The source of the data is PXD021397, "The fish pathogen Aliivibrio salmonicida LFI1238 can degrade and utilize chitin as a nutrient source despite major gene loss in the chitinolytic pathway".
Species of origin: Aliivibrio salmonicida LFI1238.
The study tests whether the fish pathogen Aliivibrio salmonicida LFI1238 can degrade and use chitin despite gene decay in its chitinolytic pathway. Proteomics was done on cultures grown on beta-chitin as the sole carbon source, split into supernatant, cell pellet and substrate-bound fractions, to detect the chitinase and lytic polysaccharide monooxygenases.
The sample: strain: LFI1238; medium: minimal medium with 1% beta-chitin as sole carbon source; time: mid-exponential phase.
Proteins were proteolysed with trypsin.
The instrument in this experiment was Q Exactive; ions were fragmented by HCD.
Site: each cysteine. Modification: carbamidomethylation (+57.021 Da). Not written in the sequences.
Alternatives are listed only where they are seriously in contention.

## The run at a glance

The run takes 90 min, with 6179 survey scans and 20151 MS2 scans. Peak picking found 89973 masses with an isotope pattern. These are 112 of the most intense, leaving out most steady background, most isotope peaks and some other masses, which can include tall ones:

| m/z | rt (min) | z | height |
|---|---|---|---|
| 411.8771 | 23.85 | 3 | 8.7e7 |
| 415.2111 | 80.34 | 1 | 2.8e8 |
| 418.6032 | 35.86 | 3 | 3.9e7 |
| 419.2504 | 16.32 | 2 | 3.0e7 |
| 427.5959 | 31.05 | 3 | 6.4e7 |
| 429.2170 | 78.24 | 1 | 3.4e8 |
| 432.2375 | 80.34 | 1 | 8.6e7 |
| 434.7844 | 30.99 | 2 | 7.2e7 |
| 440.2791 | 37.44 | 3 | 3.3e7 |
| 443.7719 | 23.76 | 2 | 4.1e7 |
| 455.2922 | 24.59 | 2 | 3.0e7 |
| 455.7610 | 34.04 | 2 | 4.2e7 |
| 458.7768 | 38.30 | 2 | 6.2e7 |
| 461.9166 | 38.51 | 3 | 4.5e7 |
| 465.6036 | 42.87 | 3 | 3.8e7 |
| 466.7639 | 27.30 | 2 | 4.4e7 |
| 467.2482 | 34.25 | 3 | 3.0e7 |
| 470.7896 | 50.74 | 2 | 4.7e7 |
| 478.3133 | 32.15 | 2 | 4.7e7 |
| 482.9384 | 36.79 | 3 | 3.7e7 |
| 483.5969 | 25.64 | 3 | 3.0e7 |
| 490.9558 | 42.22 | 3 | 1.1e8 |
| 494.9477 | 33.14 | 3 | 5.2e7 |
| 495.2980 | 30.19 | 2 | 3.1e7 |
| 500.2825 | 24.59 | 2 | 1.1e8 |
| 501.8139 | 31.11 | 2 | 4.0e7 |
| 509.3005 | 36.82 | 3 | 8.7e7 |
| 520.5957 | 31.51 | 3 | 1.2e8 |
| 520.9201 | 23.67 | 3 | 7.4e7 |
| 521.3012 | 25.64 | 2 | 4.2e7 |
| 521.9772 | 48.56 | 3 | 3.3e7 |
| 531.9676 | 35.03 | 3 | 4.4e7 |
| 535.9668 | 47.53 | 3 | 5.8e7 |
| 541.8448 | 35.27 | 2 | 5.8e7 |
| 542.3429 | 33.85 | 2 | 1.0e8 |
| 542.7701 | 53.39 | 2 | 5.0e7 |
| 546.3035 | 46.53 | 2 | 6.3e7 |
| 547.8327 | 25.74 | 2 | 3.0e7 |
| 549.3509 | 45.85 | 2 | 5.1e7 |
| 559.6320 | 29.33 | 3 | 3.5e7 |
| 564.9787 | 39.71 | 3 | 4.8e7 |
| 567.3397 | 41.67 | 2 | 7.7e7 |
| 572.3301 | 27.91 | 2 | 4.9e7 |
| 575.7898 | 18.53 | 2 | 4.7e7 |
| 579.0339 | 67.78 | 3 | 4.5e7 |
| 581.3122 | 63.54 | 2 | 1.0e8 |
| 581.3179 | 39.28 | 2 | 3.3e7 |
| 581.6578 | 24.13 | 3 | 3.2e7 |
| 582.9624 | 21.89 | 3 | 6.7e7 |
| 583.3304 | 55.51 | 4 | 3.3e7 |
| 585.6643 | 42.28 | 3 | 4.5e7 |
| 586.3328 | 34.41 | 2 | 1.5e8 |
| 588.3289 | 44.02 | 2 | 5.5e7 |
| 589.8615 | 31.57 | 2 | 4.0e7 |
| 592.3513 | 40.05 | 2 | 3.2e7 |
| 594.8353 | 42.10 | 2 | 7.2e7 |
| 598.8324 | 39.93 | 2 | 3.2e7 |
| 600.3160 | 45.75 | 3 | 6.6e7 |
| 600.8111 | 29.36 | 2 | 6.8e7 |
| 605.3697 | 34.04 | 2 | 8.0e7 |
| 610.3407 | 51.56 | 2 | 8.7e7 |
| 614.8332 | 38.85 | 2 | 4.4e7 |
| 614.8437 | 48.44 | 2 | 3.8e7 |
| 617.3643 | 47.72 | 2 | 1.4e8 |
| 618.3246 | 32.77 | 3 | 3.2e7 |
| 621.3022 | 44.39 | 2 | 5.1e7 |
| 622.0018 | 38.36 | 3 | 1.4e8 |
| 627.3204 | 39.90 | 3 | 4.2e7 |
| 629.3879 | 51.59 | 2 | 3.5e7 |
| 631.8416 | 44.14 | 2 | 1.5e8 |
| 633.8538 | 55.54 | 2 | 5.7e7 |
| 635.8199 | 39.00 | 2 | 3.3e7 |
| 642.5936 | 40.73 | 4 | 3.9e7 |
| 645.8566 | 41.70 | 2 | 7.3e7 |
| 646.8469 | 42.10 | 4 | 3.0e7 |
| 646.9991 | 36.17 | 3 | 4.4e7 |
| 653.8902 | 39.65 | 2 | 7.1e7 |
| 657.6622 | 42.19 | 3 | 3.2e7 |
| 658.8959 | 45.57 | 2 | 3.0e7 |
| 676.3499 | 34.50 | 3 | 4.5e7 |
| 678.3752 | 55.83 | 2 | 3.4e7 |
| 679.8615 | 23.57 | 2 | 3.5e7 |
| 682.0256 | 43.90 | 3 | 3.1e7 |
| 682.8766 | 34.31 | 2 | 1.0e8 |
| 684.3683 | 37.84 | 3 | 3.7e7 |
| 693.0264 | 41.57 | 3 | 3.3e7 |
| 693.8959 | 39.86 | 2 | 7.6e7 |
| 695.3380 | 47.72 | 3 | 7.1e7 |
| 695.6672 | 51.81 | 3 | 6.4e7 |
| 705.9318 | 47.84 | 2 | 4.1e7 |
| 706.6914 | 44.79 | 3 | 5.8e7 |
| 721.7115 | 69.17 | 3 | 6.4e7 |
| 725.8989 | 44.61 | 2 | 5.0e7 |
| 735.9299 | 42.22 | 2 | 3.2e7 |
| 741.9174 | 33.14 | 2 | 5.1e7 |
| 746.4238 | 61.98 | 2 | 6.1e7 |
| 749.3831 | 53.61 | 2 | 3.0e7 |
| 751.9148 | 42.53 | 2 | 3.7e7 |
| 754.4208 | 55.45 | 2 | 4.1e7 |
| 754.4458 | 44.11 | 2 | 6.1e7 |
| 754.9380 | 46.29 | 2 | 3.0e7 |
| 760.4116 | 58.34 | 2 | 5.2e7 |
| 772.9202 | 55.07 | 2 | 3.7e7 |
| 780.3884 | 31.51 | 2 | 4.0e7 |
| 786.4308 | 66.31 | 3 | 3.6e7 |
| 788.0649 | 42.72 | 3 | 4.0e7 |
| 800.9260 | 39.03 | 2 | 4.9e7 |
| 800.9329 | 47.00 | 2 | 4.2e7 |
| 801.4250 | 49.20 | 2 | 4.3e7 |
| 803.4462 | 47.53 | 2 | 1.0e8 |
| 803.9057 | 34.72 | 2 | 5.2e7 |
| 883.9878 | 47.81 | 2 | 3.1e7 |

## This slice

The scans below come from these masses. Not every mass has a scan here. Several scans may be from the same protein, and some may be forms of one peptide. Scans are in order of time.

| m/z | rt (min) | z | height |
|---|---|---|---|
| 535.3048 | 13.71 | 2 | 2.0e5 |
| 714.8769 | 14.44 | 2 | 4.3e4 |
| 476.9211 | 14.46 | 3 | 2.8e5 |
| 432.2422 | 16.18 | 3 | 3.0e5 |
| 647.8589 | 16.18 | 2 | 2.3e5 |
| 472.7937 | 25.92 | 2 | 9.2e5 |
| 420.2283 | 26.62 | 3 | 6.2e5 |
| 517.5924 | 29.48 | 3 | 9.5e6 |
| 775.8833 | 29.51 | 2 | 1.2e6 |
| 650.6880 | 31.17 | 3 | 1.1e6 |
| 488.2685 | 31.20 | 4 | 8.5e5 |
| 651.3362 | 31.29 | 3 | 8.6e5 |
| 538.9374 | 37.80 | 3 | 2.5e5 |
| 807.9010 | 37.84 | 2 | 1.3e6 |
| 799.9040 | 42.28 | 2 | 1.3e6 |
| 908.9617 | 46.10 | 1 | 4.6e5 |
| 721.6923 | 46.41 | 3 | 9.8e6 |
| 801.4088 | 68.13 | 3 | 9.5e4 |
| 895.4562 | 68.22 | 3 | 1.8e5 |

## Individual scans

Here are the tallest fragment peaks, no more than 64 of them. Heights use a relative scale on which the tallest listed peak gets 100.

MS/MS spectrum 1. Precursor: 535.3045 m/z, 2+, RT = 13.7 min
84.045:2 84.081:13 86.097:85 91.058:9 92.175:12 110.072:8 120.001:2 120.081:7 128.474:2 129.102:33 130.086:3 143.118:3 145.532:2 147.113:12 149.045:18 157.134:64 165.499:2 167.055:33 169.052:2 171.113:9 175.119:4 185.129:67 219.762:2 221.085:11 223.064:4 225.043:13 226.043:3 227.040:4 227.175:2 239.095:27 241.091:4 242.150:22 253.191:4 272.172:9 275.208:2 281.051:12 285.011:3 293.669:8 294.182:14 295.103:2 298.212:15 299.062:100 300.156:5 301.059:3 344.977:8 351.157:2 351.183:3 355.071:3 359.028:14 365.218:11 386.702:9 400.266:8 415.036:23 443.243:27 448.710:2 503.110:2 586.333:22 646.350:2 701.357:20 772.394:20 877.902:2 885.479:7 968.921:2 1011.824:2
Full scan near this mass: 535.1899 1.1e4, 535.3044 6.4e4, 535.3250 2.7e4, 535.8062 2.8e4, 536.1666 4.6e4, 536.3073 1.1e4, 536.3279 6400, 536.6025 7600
Putative IDs:
- ALLADGEKPR (confidence 99%)
From: PhnA protein (VSAL_II0626, B6ERP7)
Explained peaks: 84.045 is E-H2O immonium, 84.081 is K-NH3 immonium, 86.097 is L/I immonium, 157.134 is a2, 175.119 is y1, 185.129 is b2, 227.175 is int. LL, 272.172 is y2, 293.669 is y5(2+), 298.212 is b3, 300.156 is int. LAD, 351.183 is y6(2+), 386.702 is y7(2+), 400.266 is y3, 443.243 is y8(2+), 586.333 is y5, 701.357 is y6, 772.394 is y7, 885.479 is y8

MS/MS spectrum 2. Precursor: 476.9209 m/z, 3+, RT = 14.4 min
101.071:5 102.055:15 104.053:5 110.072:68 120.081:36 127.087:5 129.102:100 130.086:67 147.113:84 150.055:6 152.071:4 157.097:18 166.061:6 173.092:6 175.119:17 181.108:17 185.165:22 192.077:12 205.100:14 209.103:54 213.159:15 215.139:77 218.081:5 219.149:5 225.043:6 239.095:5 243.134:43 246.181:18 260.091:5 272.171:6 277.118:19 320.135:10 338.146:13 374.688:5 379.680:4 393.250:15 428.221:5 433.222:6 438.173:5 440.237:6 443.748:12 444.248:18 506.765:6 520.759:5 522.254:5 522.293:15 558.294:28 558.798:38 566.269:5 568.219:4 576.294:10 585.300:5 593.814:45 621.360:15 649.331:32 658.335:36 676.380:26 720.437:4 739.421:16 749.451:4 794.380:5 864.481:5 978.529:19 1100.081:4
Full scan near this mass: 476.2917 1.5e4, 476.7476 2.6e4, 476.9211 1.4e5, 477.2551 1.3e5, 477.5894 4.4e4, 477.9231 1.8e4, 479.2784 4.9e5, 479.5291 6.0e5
Putative IDs:
- IEAHNDKVEFVK (confidence 99%)
From: ABM domain-containing protein (VSAL_I1588, B6ELV5)
Explained peaks: 102.055 is E immonium, 110.072 is H immonium, 120.081 is F immonium, 129.102 is y1-H2O, 130.086 is y1-NH3, 147.113 is y1, 181.108 is int. AH-CO, 209.103 is int. AH, 215.139 is a2, 243.134 is b2, 246.181 is y2, 277.118 is int. EF, 320.135 is int. EAH-H2O, 338.146 is int. EAH, 393.250 is y3, 433.222 is b4-H2O, 438.173 is int. AHND, 522.293 is y4, 558.294 is y9(2+), 558.798 is y9(2+) iso1, 585.300 is y10-NH3(2+), 593.814 is y10(2+), 621.360 is y5, 649.331 is y11-H2O(2+), 658.335 is y11(2+), 749.451 is y6, 864.481 is y7, 978.529 is y8

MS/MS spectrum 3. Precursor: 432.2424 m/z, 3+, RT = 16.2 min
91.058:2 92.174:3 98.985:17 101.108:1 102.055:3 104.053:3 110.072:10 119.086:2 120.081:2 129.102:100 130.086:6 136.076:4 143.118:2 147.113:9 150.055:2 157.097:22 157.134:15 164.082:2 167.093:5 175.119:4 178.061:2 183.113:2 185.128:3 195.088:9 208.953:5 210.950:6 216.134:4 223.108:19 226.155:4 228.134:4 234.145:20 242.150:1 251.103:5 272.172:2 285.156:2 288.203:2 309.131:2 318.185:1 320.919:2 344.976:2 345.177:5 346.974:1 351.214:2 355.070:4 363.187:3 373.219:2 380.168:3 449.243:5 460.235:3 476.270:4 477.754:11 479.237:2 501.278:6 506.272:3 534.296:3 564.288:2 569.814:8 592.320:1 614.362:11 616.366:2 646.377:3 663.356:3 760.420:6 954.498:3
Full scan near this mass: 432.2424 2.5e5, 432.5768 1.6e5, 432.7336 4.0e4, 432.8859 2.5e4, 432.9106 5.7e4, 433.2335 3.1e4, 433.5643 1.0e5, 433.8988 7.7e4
Putative IDs:
- GVAIGHNAVIESK (confidence 99%)
From: UDP-3-O-acylglucosamine N-acyltransferase (lpxD, B6EK47)
Explained peaks: 101.108 is K immonium, 102.055 is E immonium, 110.072 is H immonium, 129.102 is a2, 130.086 is y1-NH3, 147.113 is y1, 157.097 is b2, 157.134 is int. AI-CO, 167.093 is int. GH-CO, 185.128 is int. AI, 195.088 is int. GH, 216.134 is y2-H2O, 228.134 is b3, 234.145 is y2, 242.150 is int. AIG, 285.156 is int. NAV, 309.131 is int. GHN, 345.177 is y3-H2O, 363.187 is y3, 380.168 is int. GHNA, 449.243 is y8(2+), 476.270 is y4, 477.754 is y9(2+), 534.296 is y10(2+), 569.814 is y11(2+), 646.377 is y6, 760.420 is y7, 954.498 is y9

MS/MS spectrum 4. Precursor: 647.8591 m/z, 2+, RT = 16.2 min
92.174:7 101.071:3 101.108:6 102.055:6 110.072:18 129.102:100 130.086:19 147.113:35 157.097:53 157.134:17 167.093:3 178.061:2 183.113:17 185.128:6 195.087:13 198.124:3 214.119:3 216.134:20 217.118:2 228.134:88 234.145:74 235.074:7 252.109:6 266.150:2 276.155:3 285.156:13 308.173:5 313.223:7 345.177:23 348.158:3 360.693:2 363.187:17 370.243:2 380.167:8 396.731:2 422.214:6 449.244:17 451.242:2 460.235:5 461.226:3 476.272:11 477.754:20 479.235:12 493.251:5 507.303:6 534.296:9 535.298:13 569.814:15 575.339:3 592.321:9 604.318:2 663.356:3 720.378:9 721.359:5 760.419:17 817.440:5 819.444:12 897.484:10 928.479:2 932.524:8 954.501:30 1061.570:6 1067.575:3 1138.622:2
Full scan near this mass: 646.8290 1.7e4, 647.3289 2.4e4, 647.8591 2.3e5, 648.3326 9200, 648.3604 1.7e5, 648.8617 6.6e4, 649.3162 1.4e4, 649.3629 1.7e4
The same neutral mass as scan 3, in a different charge state and at about the same time. The peaks in common include scan 3's y3, y4, y7, y8(2+), y9, y9(2+), y10(2+) and y11(2+).
Putative IDs:
- GVAIGHNAVIESK (confidence 99%)
From: UDP-3-O-acylglucosamine N-acyltransferase (lpxD, B6EK47)
Explained peaks: 101.108 is K immonium, 102.055 is E immonium, 110.072 is H immonium, 129.102 is a2, 130.086 is y1-NH3, 147.113 is y1, 157.097 is b2, 157.134 is int. AI-CO, 167.093 is int. GH-CO, 185.128 is int. AI, 195.087 is int. GH, 216.134 is y2-H2O, 217.118 is y2-NH3, 228.134 is b3, 234.145 is y2, 252.109 is int. HN, 285.156 is int. NAV, 308.173 is int. IGH, 345.177 is y3-H2O, 360.693 is b8(2+), 363.187 is y3, 380.167 is int. GHNA, 422.214 is int. IGHN, 449.244 is y8(2+), 476.272 is y4, 477.754 is y9(2+), 507.303 is a6, 534.296 is y10(2+), 535.298 is b6, 569.814 is y11(2+), 575.339 is y5, 720.378 is b8, 760.419 is y7, 819.444 is b9, 897.484 is y8, 932.524 is b10, 954.501 is y9, 1061.570 is b11, 1067.575 is y10, 1138.622 is y11

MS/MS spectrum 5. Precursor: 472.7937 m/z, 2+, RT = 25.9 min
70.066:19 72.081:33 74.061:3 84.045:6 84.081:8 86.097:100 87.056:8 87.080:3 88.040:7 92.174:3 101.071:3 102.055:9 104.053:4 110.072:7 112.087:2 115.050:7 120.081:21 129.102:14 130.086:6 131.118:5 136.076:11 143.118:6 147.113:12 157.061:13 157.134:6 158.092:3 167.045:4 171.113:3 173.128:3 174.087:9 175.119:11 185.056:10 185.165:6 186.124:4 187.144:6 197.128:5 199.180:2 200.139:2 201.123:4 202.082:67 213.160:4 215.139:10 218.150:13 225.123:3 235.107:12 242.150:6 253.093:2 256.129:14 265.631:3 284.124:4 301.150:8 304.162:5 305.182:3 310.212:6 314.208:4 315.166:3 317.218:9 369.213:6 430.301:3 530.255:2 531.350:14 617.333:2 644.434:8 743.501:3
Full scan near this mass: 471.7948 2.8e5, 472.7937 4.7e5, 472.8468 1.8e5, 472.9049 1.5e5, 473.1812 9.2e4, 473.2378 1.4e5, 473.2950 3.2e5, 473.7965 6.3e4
Putative IDs:
- SNVLTIVAK (confidence 99%)
From: ABM domain-containing protein (VSAL_I1588, B6ELV5)
Explained peaks: 72.081 is V immonium, 74.061 is T immonium, 84.081 is K-NH3 immonium, 86.097 is L/I immonium, 87.056 is N immonium, 129.102 is y1-H2O, 130.086 is y1-NH3, 143.118 is int. VA-CO, 147.113 is y1, 171.113 is int. VA, 174.087 is a2, 185.056 is b2-NH3, 185.165 is int. VL-CO, 187.144 is int. LT-CO, 197.128 is int. LT-H2O, 200.139 is y2-H2O, 201.123 is y2-NH3, 202.082 is b2, 213.160 is int. VL, 215.139 is int. LT, 218.150 is y2, 284.124 is b3-NH3, 301.150 is b3, 314.208 is y6-NH3(2+), 317.218 is y3, 430.301 is y4, 531.350 is y5, 644.434 is y6, 743.501 is y7

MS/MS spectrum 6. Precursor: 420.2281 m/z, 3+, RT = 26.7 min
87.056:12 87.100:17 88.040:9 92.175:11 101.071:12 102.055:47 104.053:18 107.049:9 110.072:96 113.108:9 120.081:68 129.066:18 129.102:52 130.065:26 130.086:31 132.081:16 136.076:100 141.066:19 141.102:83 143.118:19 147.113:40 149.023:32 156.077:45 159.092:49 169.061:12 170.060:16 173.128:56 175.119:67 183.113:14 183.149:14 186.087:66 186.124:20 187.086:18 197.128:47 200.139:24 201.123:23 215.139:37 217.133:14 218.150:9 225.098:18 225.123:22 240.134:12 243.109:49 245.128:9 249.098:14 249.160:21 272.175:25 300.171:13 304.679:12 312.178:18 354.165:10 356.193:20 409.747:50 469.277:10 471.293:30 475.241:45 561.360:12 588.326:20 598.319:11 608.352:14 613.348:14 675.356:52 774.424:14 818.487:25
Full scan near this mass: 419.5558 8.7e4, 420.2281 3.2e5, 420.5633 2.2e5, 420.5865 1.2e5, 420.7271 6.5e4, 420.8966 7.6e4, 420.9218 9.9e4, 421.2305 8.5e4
Putative IDs:
- LWANVSIYHR (confidence 98%)
From: UDP-3-O-acylglucosamine N-acyltransferase (lpxD, B6EK47)
Explained peaks: 87.056 is N immonium, 110.072 is H immonium, 136.076 is Y immonium, 159.092 is W immonium, 175.119 is y1, 272.175 is a2, 300.171 is b2, 312.178 is y2, 475.241 is y3, 588.326 is y4, 675.356 is y5, 774.424 is y6

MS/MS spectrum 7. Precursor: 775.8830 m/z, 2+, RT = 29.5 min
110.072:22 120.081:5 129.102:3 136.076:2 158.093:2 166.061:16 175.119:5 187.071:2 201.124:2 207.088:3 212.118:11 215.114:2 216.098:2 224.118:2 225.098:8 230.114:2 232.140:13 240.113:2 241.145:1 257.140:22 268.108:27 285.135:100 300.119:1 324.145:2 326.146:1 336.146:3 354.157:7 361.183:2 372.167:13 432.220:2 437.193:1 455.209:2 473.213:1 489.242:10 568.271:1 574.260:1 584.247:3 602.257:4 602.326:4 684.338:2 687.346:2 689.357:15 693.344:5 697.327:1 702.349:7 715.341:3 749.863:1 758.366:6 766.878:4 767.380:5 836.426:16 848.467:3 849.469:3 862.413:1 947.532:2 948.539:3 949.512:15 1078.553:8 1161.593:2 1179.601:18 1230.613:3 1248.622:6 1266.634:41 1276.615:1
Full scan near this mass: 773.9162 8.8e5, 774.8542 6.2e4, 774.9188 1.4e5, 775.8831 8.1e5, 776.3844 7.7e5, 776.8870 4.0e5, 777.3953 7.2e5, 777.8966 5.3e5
Putative IDs:
- FHSTELFSIGAEGR (confidence 99%)
From: Exported protein (VSAL_I2039, B6EHR2)
Explained peaks: 110.072 is H immonium, 120.081 is F immonium, 158.093 is y1-NH3, 175.119 is y1, 187.071 is int. EG, 201.124 is int. SI, 207.088 is int. HS-H2O, 215.114 is y2-NH3, 225.098 is int. HS, 232.140 is y2, 257.140 is a2, 285.135 is b2, 326.146 is int. HST, 354.157 is b3-H2O, 361.183 is y3, 372.167 is b3, 432.220 is y4, 455.209 is b4-H2O, 473.213 is b4, 489.242 is y5, 574.260 is a5, 584.247 is b5-H2O, 602.257 is b5, 602.326 is y6, 687.346 is a6, 689.357 is y7, 693.344 is y13-H2O(2+), 697.327 is b6-H2O, 702.349 is y13(2+), 715.341 is b6, 766.878 is prec-H2O(2+), 767.380 is prec-H2O(2+) iso1, 836.426 is y8, 862.413 is b7, 949.512 is y9, 1078.553 is y10, 1161.593 is y11-H2O, 1179.601 is y11, 1248.622 is y12-H2O, 1266.634 is y12

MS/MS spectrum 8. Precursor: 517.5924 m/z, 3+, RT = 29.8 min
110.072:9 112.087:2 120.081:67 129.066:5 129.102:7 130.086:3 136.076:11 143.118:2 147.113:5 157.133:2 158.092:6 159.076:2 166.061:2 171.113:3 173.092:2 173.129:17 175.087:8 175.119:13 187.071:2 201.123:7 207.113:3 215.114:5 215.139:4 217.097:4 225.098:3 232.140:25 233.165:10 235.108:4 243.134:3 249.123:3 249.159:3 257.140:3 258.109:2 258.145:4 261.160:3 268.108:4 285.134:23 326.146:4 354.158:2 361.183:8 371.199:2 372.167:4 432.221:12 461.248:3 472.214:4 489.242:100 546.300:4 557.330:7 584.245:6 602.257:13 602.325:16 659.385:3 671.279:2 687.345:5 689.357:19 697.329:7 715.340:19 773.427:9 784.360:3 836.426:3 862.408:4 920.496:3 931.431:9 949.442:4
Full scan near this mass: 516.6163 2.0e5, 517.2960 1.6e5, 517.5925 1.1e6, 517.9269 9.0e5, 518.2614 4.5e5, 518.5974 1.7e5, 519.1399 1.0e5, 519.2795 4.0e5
Same neutral mass as scan 7, in a different charge state and at about the same time. Recurring here: scan 7's y1, y2, y3, y4, y5, y6, y7 and y8.
Putative IDs:
- FHSTELFSIGAEGR (confidence 99%)
From: Exported protein (VSAL_I2039, B6EHR2)
Explained peaks: 110.072 is H immonium, 112.087 is R-NH3 immonium, 120.081 is F immonium, 129.066 is int. GA, 143.118 is int. IG-CO, 158.092 is y1-NH3, 159.076 is int. EG-CO, 171.113 is int. IG, 173.129 is int. SI-CO, 175.119 is y1, 187.071 is int. EG, 201.123 is int. SI, 207.113 is int. FS-CO, 215.114 is y2-NH3, 215.139 is int. EL-CO, 217.097 is int. FS-H2O, 225.098 is int. HS, 232.140 is y2, 233.165 is int. LF-CO, 235.108 is int. FS, 243.134 is int. EL, 257.140 is a2, 258.109 is int. GAE, 258.145 is int. SIG, 261.160 is int. LF, 285.134 is b2, 326.146 is int. HST, 354.158 is b3-H2O, 361.183 is y3, 372.167 is b3, 432.221 is y4, 472.214 is y5-NH3, 489.242 is y5, 584.245 is b5-H2O, 602.257 is b5, 602.325 is y6, 687.345 is a6, 689.357 is y7, 697.329 is b6-H2O, 715.340 is b6, 836.426 is y8, 862.408 is b7, 931.431 is b8-H2O, 949.442 is b8

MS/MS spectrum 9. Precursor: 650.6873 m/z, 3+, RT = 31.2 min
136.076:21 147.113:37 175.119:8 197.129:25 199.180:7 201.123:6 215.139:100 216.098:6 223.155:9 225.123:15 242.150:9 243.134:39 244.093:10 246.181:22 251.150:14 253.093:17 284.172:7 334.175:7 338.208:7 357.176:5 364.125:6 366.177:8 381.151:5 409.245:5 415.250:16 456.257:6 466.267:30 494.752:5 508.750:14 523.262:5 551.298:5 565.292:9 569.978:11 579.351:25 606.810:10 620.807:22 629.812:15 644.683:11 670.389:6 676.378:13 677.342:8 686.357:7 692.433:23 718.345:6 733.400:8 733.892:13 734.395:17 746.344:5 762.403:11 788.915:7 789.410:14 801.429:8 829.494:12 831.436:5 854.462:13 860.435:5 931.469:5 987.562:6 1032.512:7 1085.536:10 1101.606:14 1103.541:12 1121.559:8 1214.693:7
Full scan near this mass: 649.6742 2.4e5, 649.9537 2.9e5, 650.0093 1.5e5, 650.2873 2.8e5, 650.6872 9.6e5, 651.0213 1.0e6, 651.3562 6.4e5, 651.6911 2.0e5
Putative IDs:
- ELLQDHLNSAHLIGYVK (confidence 99%)
From: ABM domain-containing protein (VSAL_I1588, B6ELV5)
Explained peaks: 136.076 is Y immonium, 147.113 is y1, 215.139 is a2, 216.098 is int. QD-CO, 223.155 is int. HL-CO, 225.123 is b2-H2O, 242.150 is int. LQ, 243.134 is b2, 244.093 is int. QD, 246.181 is y2, 251.150 is int. HL, 253.093 is int. DH, 334.175 is int. IGY, 338.208 is b3-H2O, 357.176 is int. LQD, 366.177 is int. DHL, 381.151 is int. QDH, 409.245 is y3, 415.250 is y7(2+), 466.267 is y4, 569.978 is y15(3+), 579.351 is y5, 620.807 is b11-H2O(2+), 629.812 is b11(2+), 644.683 is prec-H2O(3+), 676.378 is y12(2+), 686.357 is b12(2+), 692.433 is y6, 718.345 is b6-H2O, 733.892 is y13(2+), 734.395 is y13(2+) iso1, 762.403 is b14-H2O(2+), 788.915 is y14-H2O(2+), 789.410 is y14-NH3(2+), 829.494 is y7, 831.436 is b7-H2O, 854.462 is y15(2+), 987.562 is y9, 1032.512 is b9-H2O, 1101.606 is y10, 1103.541 is b10-H2O, 1121.559 is b10, 1214.693 is y11

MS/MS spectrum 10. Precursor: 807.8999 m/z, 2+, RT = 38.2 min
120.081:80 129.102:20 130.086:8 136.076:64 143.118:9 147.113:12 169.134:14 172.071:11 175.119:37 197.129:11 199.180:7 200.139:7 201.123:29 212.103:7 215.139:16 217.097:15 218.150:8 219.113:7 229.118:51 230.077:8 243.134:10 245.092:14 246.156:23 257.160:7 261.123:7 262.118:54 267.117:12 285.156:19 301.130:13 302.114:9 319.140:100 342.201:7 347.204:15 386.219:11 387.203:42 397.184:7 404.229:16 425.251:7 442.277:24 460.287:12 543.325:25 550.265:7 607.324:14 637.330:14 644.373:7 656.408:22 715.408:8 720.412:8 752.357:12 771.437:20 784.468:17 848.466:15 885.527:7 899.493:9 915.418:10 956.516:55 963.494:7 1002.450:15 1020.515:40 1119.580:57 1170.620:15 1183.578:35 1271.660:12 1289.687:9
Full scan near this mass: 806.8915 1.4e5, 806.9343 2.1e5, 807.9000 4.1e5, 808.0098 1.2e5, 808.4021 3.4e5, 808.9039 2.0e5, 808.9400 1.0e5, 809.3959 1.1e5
Putative IDs:
- FNGLYGDQLM[Oxidation]LTAR (confidence 99%)
From: Exported protein (VSAL_I2039, B6EHR2)
Explained peaks: 120.081 is F immonium, 136.076 is Y immonium, 172.071 is int. NG, 175.119 is y1, 197.129 is int. LT-H2O, 215.139 is int. LT, 245.092 is b2-NH3, 246.156 is y2, 262.118 is b2, 285.156 is int. NGL, 301.130 is b3-H2O, 302.114 is b3-NH3, 319.140 is b3, 347.204 is y3, 442.277 is y4-H2O, 460.287 is y4, 543.325 is y5-CH4SO, 607.324 is y5, 656.408 is y6-CH4SO, 720.412 is y6, 784.468 is y7-CH4SO, 848.466 is y7, 899.493 is y8-CH4SO, 956.516 is y9-CH4SO, 963.494 is y8, 1020.515 is y9, 1119.580 is y10-CH4SO, 1183.578 is y10, 1289.687 is y12-CH4SO

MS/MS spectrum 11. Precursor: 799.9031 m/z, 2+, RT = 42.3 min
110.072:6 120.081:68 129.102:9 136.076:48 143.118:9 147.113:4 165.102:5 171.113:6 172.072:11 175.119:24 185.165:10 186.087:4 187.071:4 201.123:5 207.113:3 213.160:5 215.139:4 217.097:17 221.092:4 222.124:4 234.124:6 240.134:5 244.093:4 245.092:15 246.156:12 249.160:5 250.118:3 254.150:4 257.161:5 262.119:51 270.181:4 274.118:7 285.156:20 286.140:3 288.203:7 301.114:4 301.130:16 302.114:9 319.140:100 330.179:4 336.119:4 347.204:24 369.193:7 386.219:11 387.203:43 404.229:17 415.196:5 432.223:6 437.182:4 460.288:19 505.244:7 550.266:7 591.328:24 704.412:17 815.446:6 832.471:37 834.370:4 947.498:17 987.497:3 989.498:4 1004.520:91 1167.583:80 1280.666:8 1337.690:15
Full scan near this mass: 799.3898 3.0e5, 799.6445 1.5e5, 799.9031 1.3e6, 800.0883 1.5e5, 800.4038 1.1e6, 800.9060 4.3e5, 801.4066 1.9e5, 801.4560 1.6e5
Against scan 10, this peptide measures about 15.99 Da lighter. The peaks in common include that scan's b2, b3, y1, y2, y3 and y4. Shifted by that mass: scan 10's y5 to 591.328, y6 to 704.412, y7 to 832.471, y8 to 947.498, y9 to 1004.520.
Putative IDs:
- FNGLYGDQLMLTAR (confidence 99%)
From: Exported protein (VSAL_I2039, B6EHR2)
Explained peaks: 120.081 is F immonium, 136.076 is Y immonium, 143.118 is int. GL-CO, 171.113 is int. GL, 172.072 is int. NG, 175.119 is y1, 215.139 is int. LT, 221.092 is int. YG, 234.124 is a2, 244.093 is int. DQ, 245.092 is b2-NH3, 246.156 is y2, 262.119 is b2, 285.156 is int. NGL, 301.114 is int. GDQ, 301.130 is b3-H2O, 302.114 is b3-NH3, 319.140 is b3, 330.179 is y3-NH3, 336.119 is int. YGD, 347.204 is y3, 404.229 is a4, 415.196 is b4-NH3, 432.223 is b4, 460.288 is y4, 591.328 is y5, 704.412 is y6, 815.446 is y7-NH3, 832.471 is y7, 947.498 is y8, 987.497 is y9-NH3, 1004.520 is y9, 1167.583 is y10, 1280.666 is y11, 1337.690 is y12

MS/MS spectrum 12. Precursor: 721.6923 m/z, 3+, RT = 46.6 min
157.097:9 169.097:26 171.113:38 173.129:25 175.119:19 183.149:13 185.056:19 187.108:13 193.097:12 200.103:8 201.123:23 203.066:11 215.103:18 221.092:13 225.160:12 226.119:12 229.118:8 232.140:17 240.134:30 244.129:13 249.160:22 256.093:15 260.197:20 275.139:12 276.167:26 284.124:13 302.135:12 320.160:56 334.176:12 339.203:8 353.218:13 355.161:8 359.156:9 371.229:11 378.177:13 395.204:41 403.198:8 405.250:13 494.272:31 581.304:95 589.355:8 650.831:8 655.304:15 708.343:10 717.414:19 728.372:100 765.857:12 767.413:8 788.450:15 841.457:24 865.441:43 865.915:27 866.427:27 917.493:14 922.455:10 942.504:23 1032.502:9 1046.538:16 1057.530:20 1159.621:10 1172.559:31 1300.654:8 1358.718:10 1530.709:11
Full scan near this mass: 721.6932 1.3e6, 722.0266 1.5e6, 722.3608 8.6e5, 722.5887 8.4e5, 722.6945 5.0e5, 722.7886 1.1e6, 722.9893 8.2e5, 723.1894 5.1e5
Putative IDs:
- VGYLSIDDKDDTLFSVYGR (confidence 99%)
From: Exported protein (VSAL_I2039, B6EHR2)
Explained peaks: 157.097 is b2, 169.097 is int. SV-H2O, 173.129 is int. LS-CO, 175.119 is y1, 187.108 is int. SV, 193.097 is int. GY-CO, 201.123 is int. LS, 221.092 is int. GY, 229.118 is int. ID, 232.140 is y2, 244.129 is int. DK, 320.160 is b3, 334.176 is int. GYL, 359.156 is int. DDK, 378.177 is y3-NH3, 395.204 is y3, 494.272 is y4, 581.304 is y5, 650.831 is y11(2+), 708.343 is y12(2+), 728.372 is y6, 765.857 is y13(2+), 841.457 is y7, 865.915 is y15(2+), 922.455 is y16(2+), 942.504 is y8, 1032.502 is y18(2+), 1057.530 is y9, 1172.559 is y10, 1300.654 is y11, 1530.709 is y13

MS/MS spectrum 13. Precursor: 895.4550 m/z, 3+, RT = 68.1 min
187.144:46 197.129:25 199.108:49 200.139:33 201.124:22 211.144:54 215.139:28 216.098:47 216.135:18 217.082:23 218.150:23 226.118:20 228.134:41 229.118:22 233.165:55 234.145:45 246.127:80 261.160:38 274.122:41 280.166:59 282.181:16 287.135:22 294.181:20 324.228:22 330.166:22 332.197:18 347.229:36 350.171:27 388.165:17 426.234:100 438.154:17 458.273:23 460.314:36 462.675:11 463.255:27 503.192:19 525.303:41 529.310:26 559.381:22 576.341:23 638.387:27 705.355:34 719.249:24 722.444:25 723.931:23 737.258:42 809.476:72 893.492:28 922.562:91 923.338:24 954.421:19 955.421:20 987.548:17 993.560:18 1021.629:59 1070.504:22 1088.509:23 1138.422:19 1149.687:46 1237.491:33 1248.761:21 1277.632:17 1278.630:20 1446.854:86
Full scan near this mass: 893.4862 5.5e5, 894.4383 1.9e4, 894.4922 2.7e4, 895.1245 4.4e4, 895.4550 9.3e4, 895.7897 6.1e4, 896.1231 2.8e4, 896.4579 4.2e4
Putative IDs:
- CLNDSM[Oxidation]WSQVPTVQVISYVLLSK selected as M+1 (confidence 99%)
From: PhnA protein (VSAL_II0626, B6ERP7)
Explained peaks: 197.129 is int. VP, 199.108 is int. PT, 200.139 is int. LN-CO, 201.124 is int. TV, 216.098 is int. SQ, 216.135 is y2-H2O, 228.134 is int. LN, 234.145 is y2, 246.127 is a2, 274.122 is b2, 347.229 is y3, 350.171 is int. SYV, 388.165 is b3, 426.234 is int. QVPT, 460.314 is y4, 463.255 is int. VISY, 503.192 is b4, 525.303 is int. PTVQV, 559.381 is y5, 638.387 is int. PTVQVI, 719.249 is b6-H2O, 722.444 is y6, 723.931 is y13(2+), 737.258 is b6, 809.476 is y7, 922.562 is y8, 923.338 is b7, 1021.629 is y9, 1138.422 is b9, 1149.687 is y10, 1237.491 is b10, 1248.761 is y11, 1446.854 is y13

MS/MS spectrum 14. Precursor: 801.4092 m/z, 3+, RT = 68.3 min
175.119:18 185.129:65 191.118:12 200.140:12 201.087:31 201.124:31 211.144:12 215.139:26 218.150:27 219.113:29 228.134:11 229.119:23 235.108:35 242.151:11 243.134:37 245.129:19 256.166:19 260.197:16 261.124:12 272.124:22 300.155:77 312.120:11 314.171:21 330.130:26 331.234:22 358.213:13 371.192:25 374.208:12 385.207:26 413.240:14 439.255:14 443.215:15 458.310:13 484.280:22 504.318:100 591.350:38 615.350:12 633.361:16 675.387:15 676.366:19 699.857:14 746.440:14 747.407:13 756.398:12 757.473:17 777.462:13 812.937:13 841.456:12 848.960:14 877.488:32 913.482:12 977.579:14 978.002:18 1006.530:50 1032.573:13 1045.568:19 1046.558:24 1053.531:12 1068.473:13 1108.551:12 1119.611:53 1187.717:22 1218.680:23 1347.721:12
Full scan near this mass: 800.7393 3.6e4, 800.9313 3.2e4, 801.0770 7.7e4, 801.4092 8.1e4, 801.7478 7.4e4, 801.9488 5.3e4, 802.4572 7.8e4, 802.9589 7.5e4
Putative IDs:
- LQGGAGGNDLLGWMAELQPYLAK (confidence 90%)
From: Type II secretion system protein L (epsL, B6ENW3)
Explained peaks: 200.140 is y2-H2O, 201.124 is y2-NH3, 218.150 is y2, 242.151 is b2, 331.234 is y3, 591.350 is y5, 1032.573 is y9, 1053.531 is b12
Apparently also in the isolation window: LAAEVLEMIEPFIK (2+, m/z 801.94): 185.129 is b2, 256.166 is b3, 260.197 is y2, 385.207 is b4, 484.280 is b5, 504.318 is y4, 633.361 is y5, 746.440 is y6, 877.488 is y7, 1006.530 is y8, 1119.611 is y9, 1218.680 is y10, 1347.721 is y11

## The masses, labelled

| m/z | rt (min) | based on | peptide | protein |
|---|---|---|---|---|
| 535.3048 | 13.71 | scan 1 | ALLADGEKPR | PhnA protein (B6ERP7) |
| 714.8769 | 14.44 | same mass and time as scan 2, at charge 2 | IEAHNDKVEFVK | ABM domain-containing protein (B6ELV5) |
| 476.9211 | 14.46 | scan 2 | IEAHNDKVEFVK | ABM domain-containing protein (B6ELV5) |
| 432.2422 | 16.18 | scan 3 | GVAIGHNAVIESK | lpxD |
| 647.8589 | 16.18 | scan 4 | GVAIGHNAVIESK | lpxD |
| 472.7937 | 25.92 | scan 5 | SNVLTIVAK | ABM domain-containing protein (B6ELV5) |
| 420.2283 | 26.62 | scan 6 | LWANVSIYHR | lpxD |
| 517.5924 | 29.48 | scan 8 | FHSTELFSIGAEGR | Exported protein (B6EHR2) |
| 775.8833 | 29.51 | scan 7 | FHSTELFSIGAEGR | Exported protein (B6EHR2) |
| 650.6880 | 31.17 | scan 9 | ELLQDHLNSAHLIGYVK | ABM domain-containing protein (B6ELV5) |
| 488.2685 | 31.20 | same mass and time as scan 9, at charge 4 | ELLQDHLNSAHLIGYVK | ABM domain-containing protein (B6ELV5) |
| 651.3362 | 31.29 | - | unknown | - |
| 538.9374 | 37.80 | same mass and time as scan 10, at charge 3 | FNGLYGDQLM[Oxidation]LTAR | Exported protein (B6EHR2) |
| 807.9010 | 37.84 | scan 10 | FNGLYGDQLM[Oxidation]LTAR | Exported protein (B6EHR2) |
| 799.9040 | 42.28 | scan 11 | FNGLYGDQLMLTAR | Exported protein (B6EHR2) |
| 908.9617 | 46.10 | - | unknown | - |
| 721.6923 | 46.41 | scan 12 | VGYLSIDDKDDTLFSVYGR | Exported protein (B6EHR2) |
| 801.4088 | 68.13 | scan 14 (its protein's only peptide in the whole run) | LQGGAGGNDLLGWMAELQPYLAK | epsL (rests on one peptide) |
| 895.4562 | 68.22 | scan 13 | CLNDSM[Oxidation]WSQVPTVQVISYVLLSK selected as M+1 | PhnA protein (B6ERP7) |

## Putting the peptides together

- Scans 1 and 13: 2 peptides of PhnA protein (VSAL_II0626, B6ERP7). These scans cover residues 64-86 and 113-122 of its 188 residues.
- Scans 2, 5 and 9: 3 peptides of ABM domain-containing protein (VSAL_I1588, B6ELV5). These scans cover residues 2-22 and 63-79 of its 96 residues.
- Scans 3, 4 and 6: 2 peptides of UDP-3-O-acylglucosamine N-acyltransferase (lpxD, B6EK47). These scans cover residues 115-127 and 154-163 of its 339 residues.
- Scans 7, 8, 10, 11 and 12: 3 peptides of Exported protein (VSAL_I2039, B6EHR2). These scans cover residues 134-180 of its 183 residues.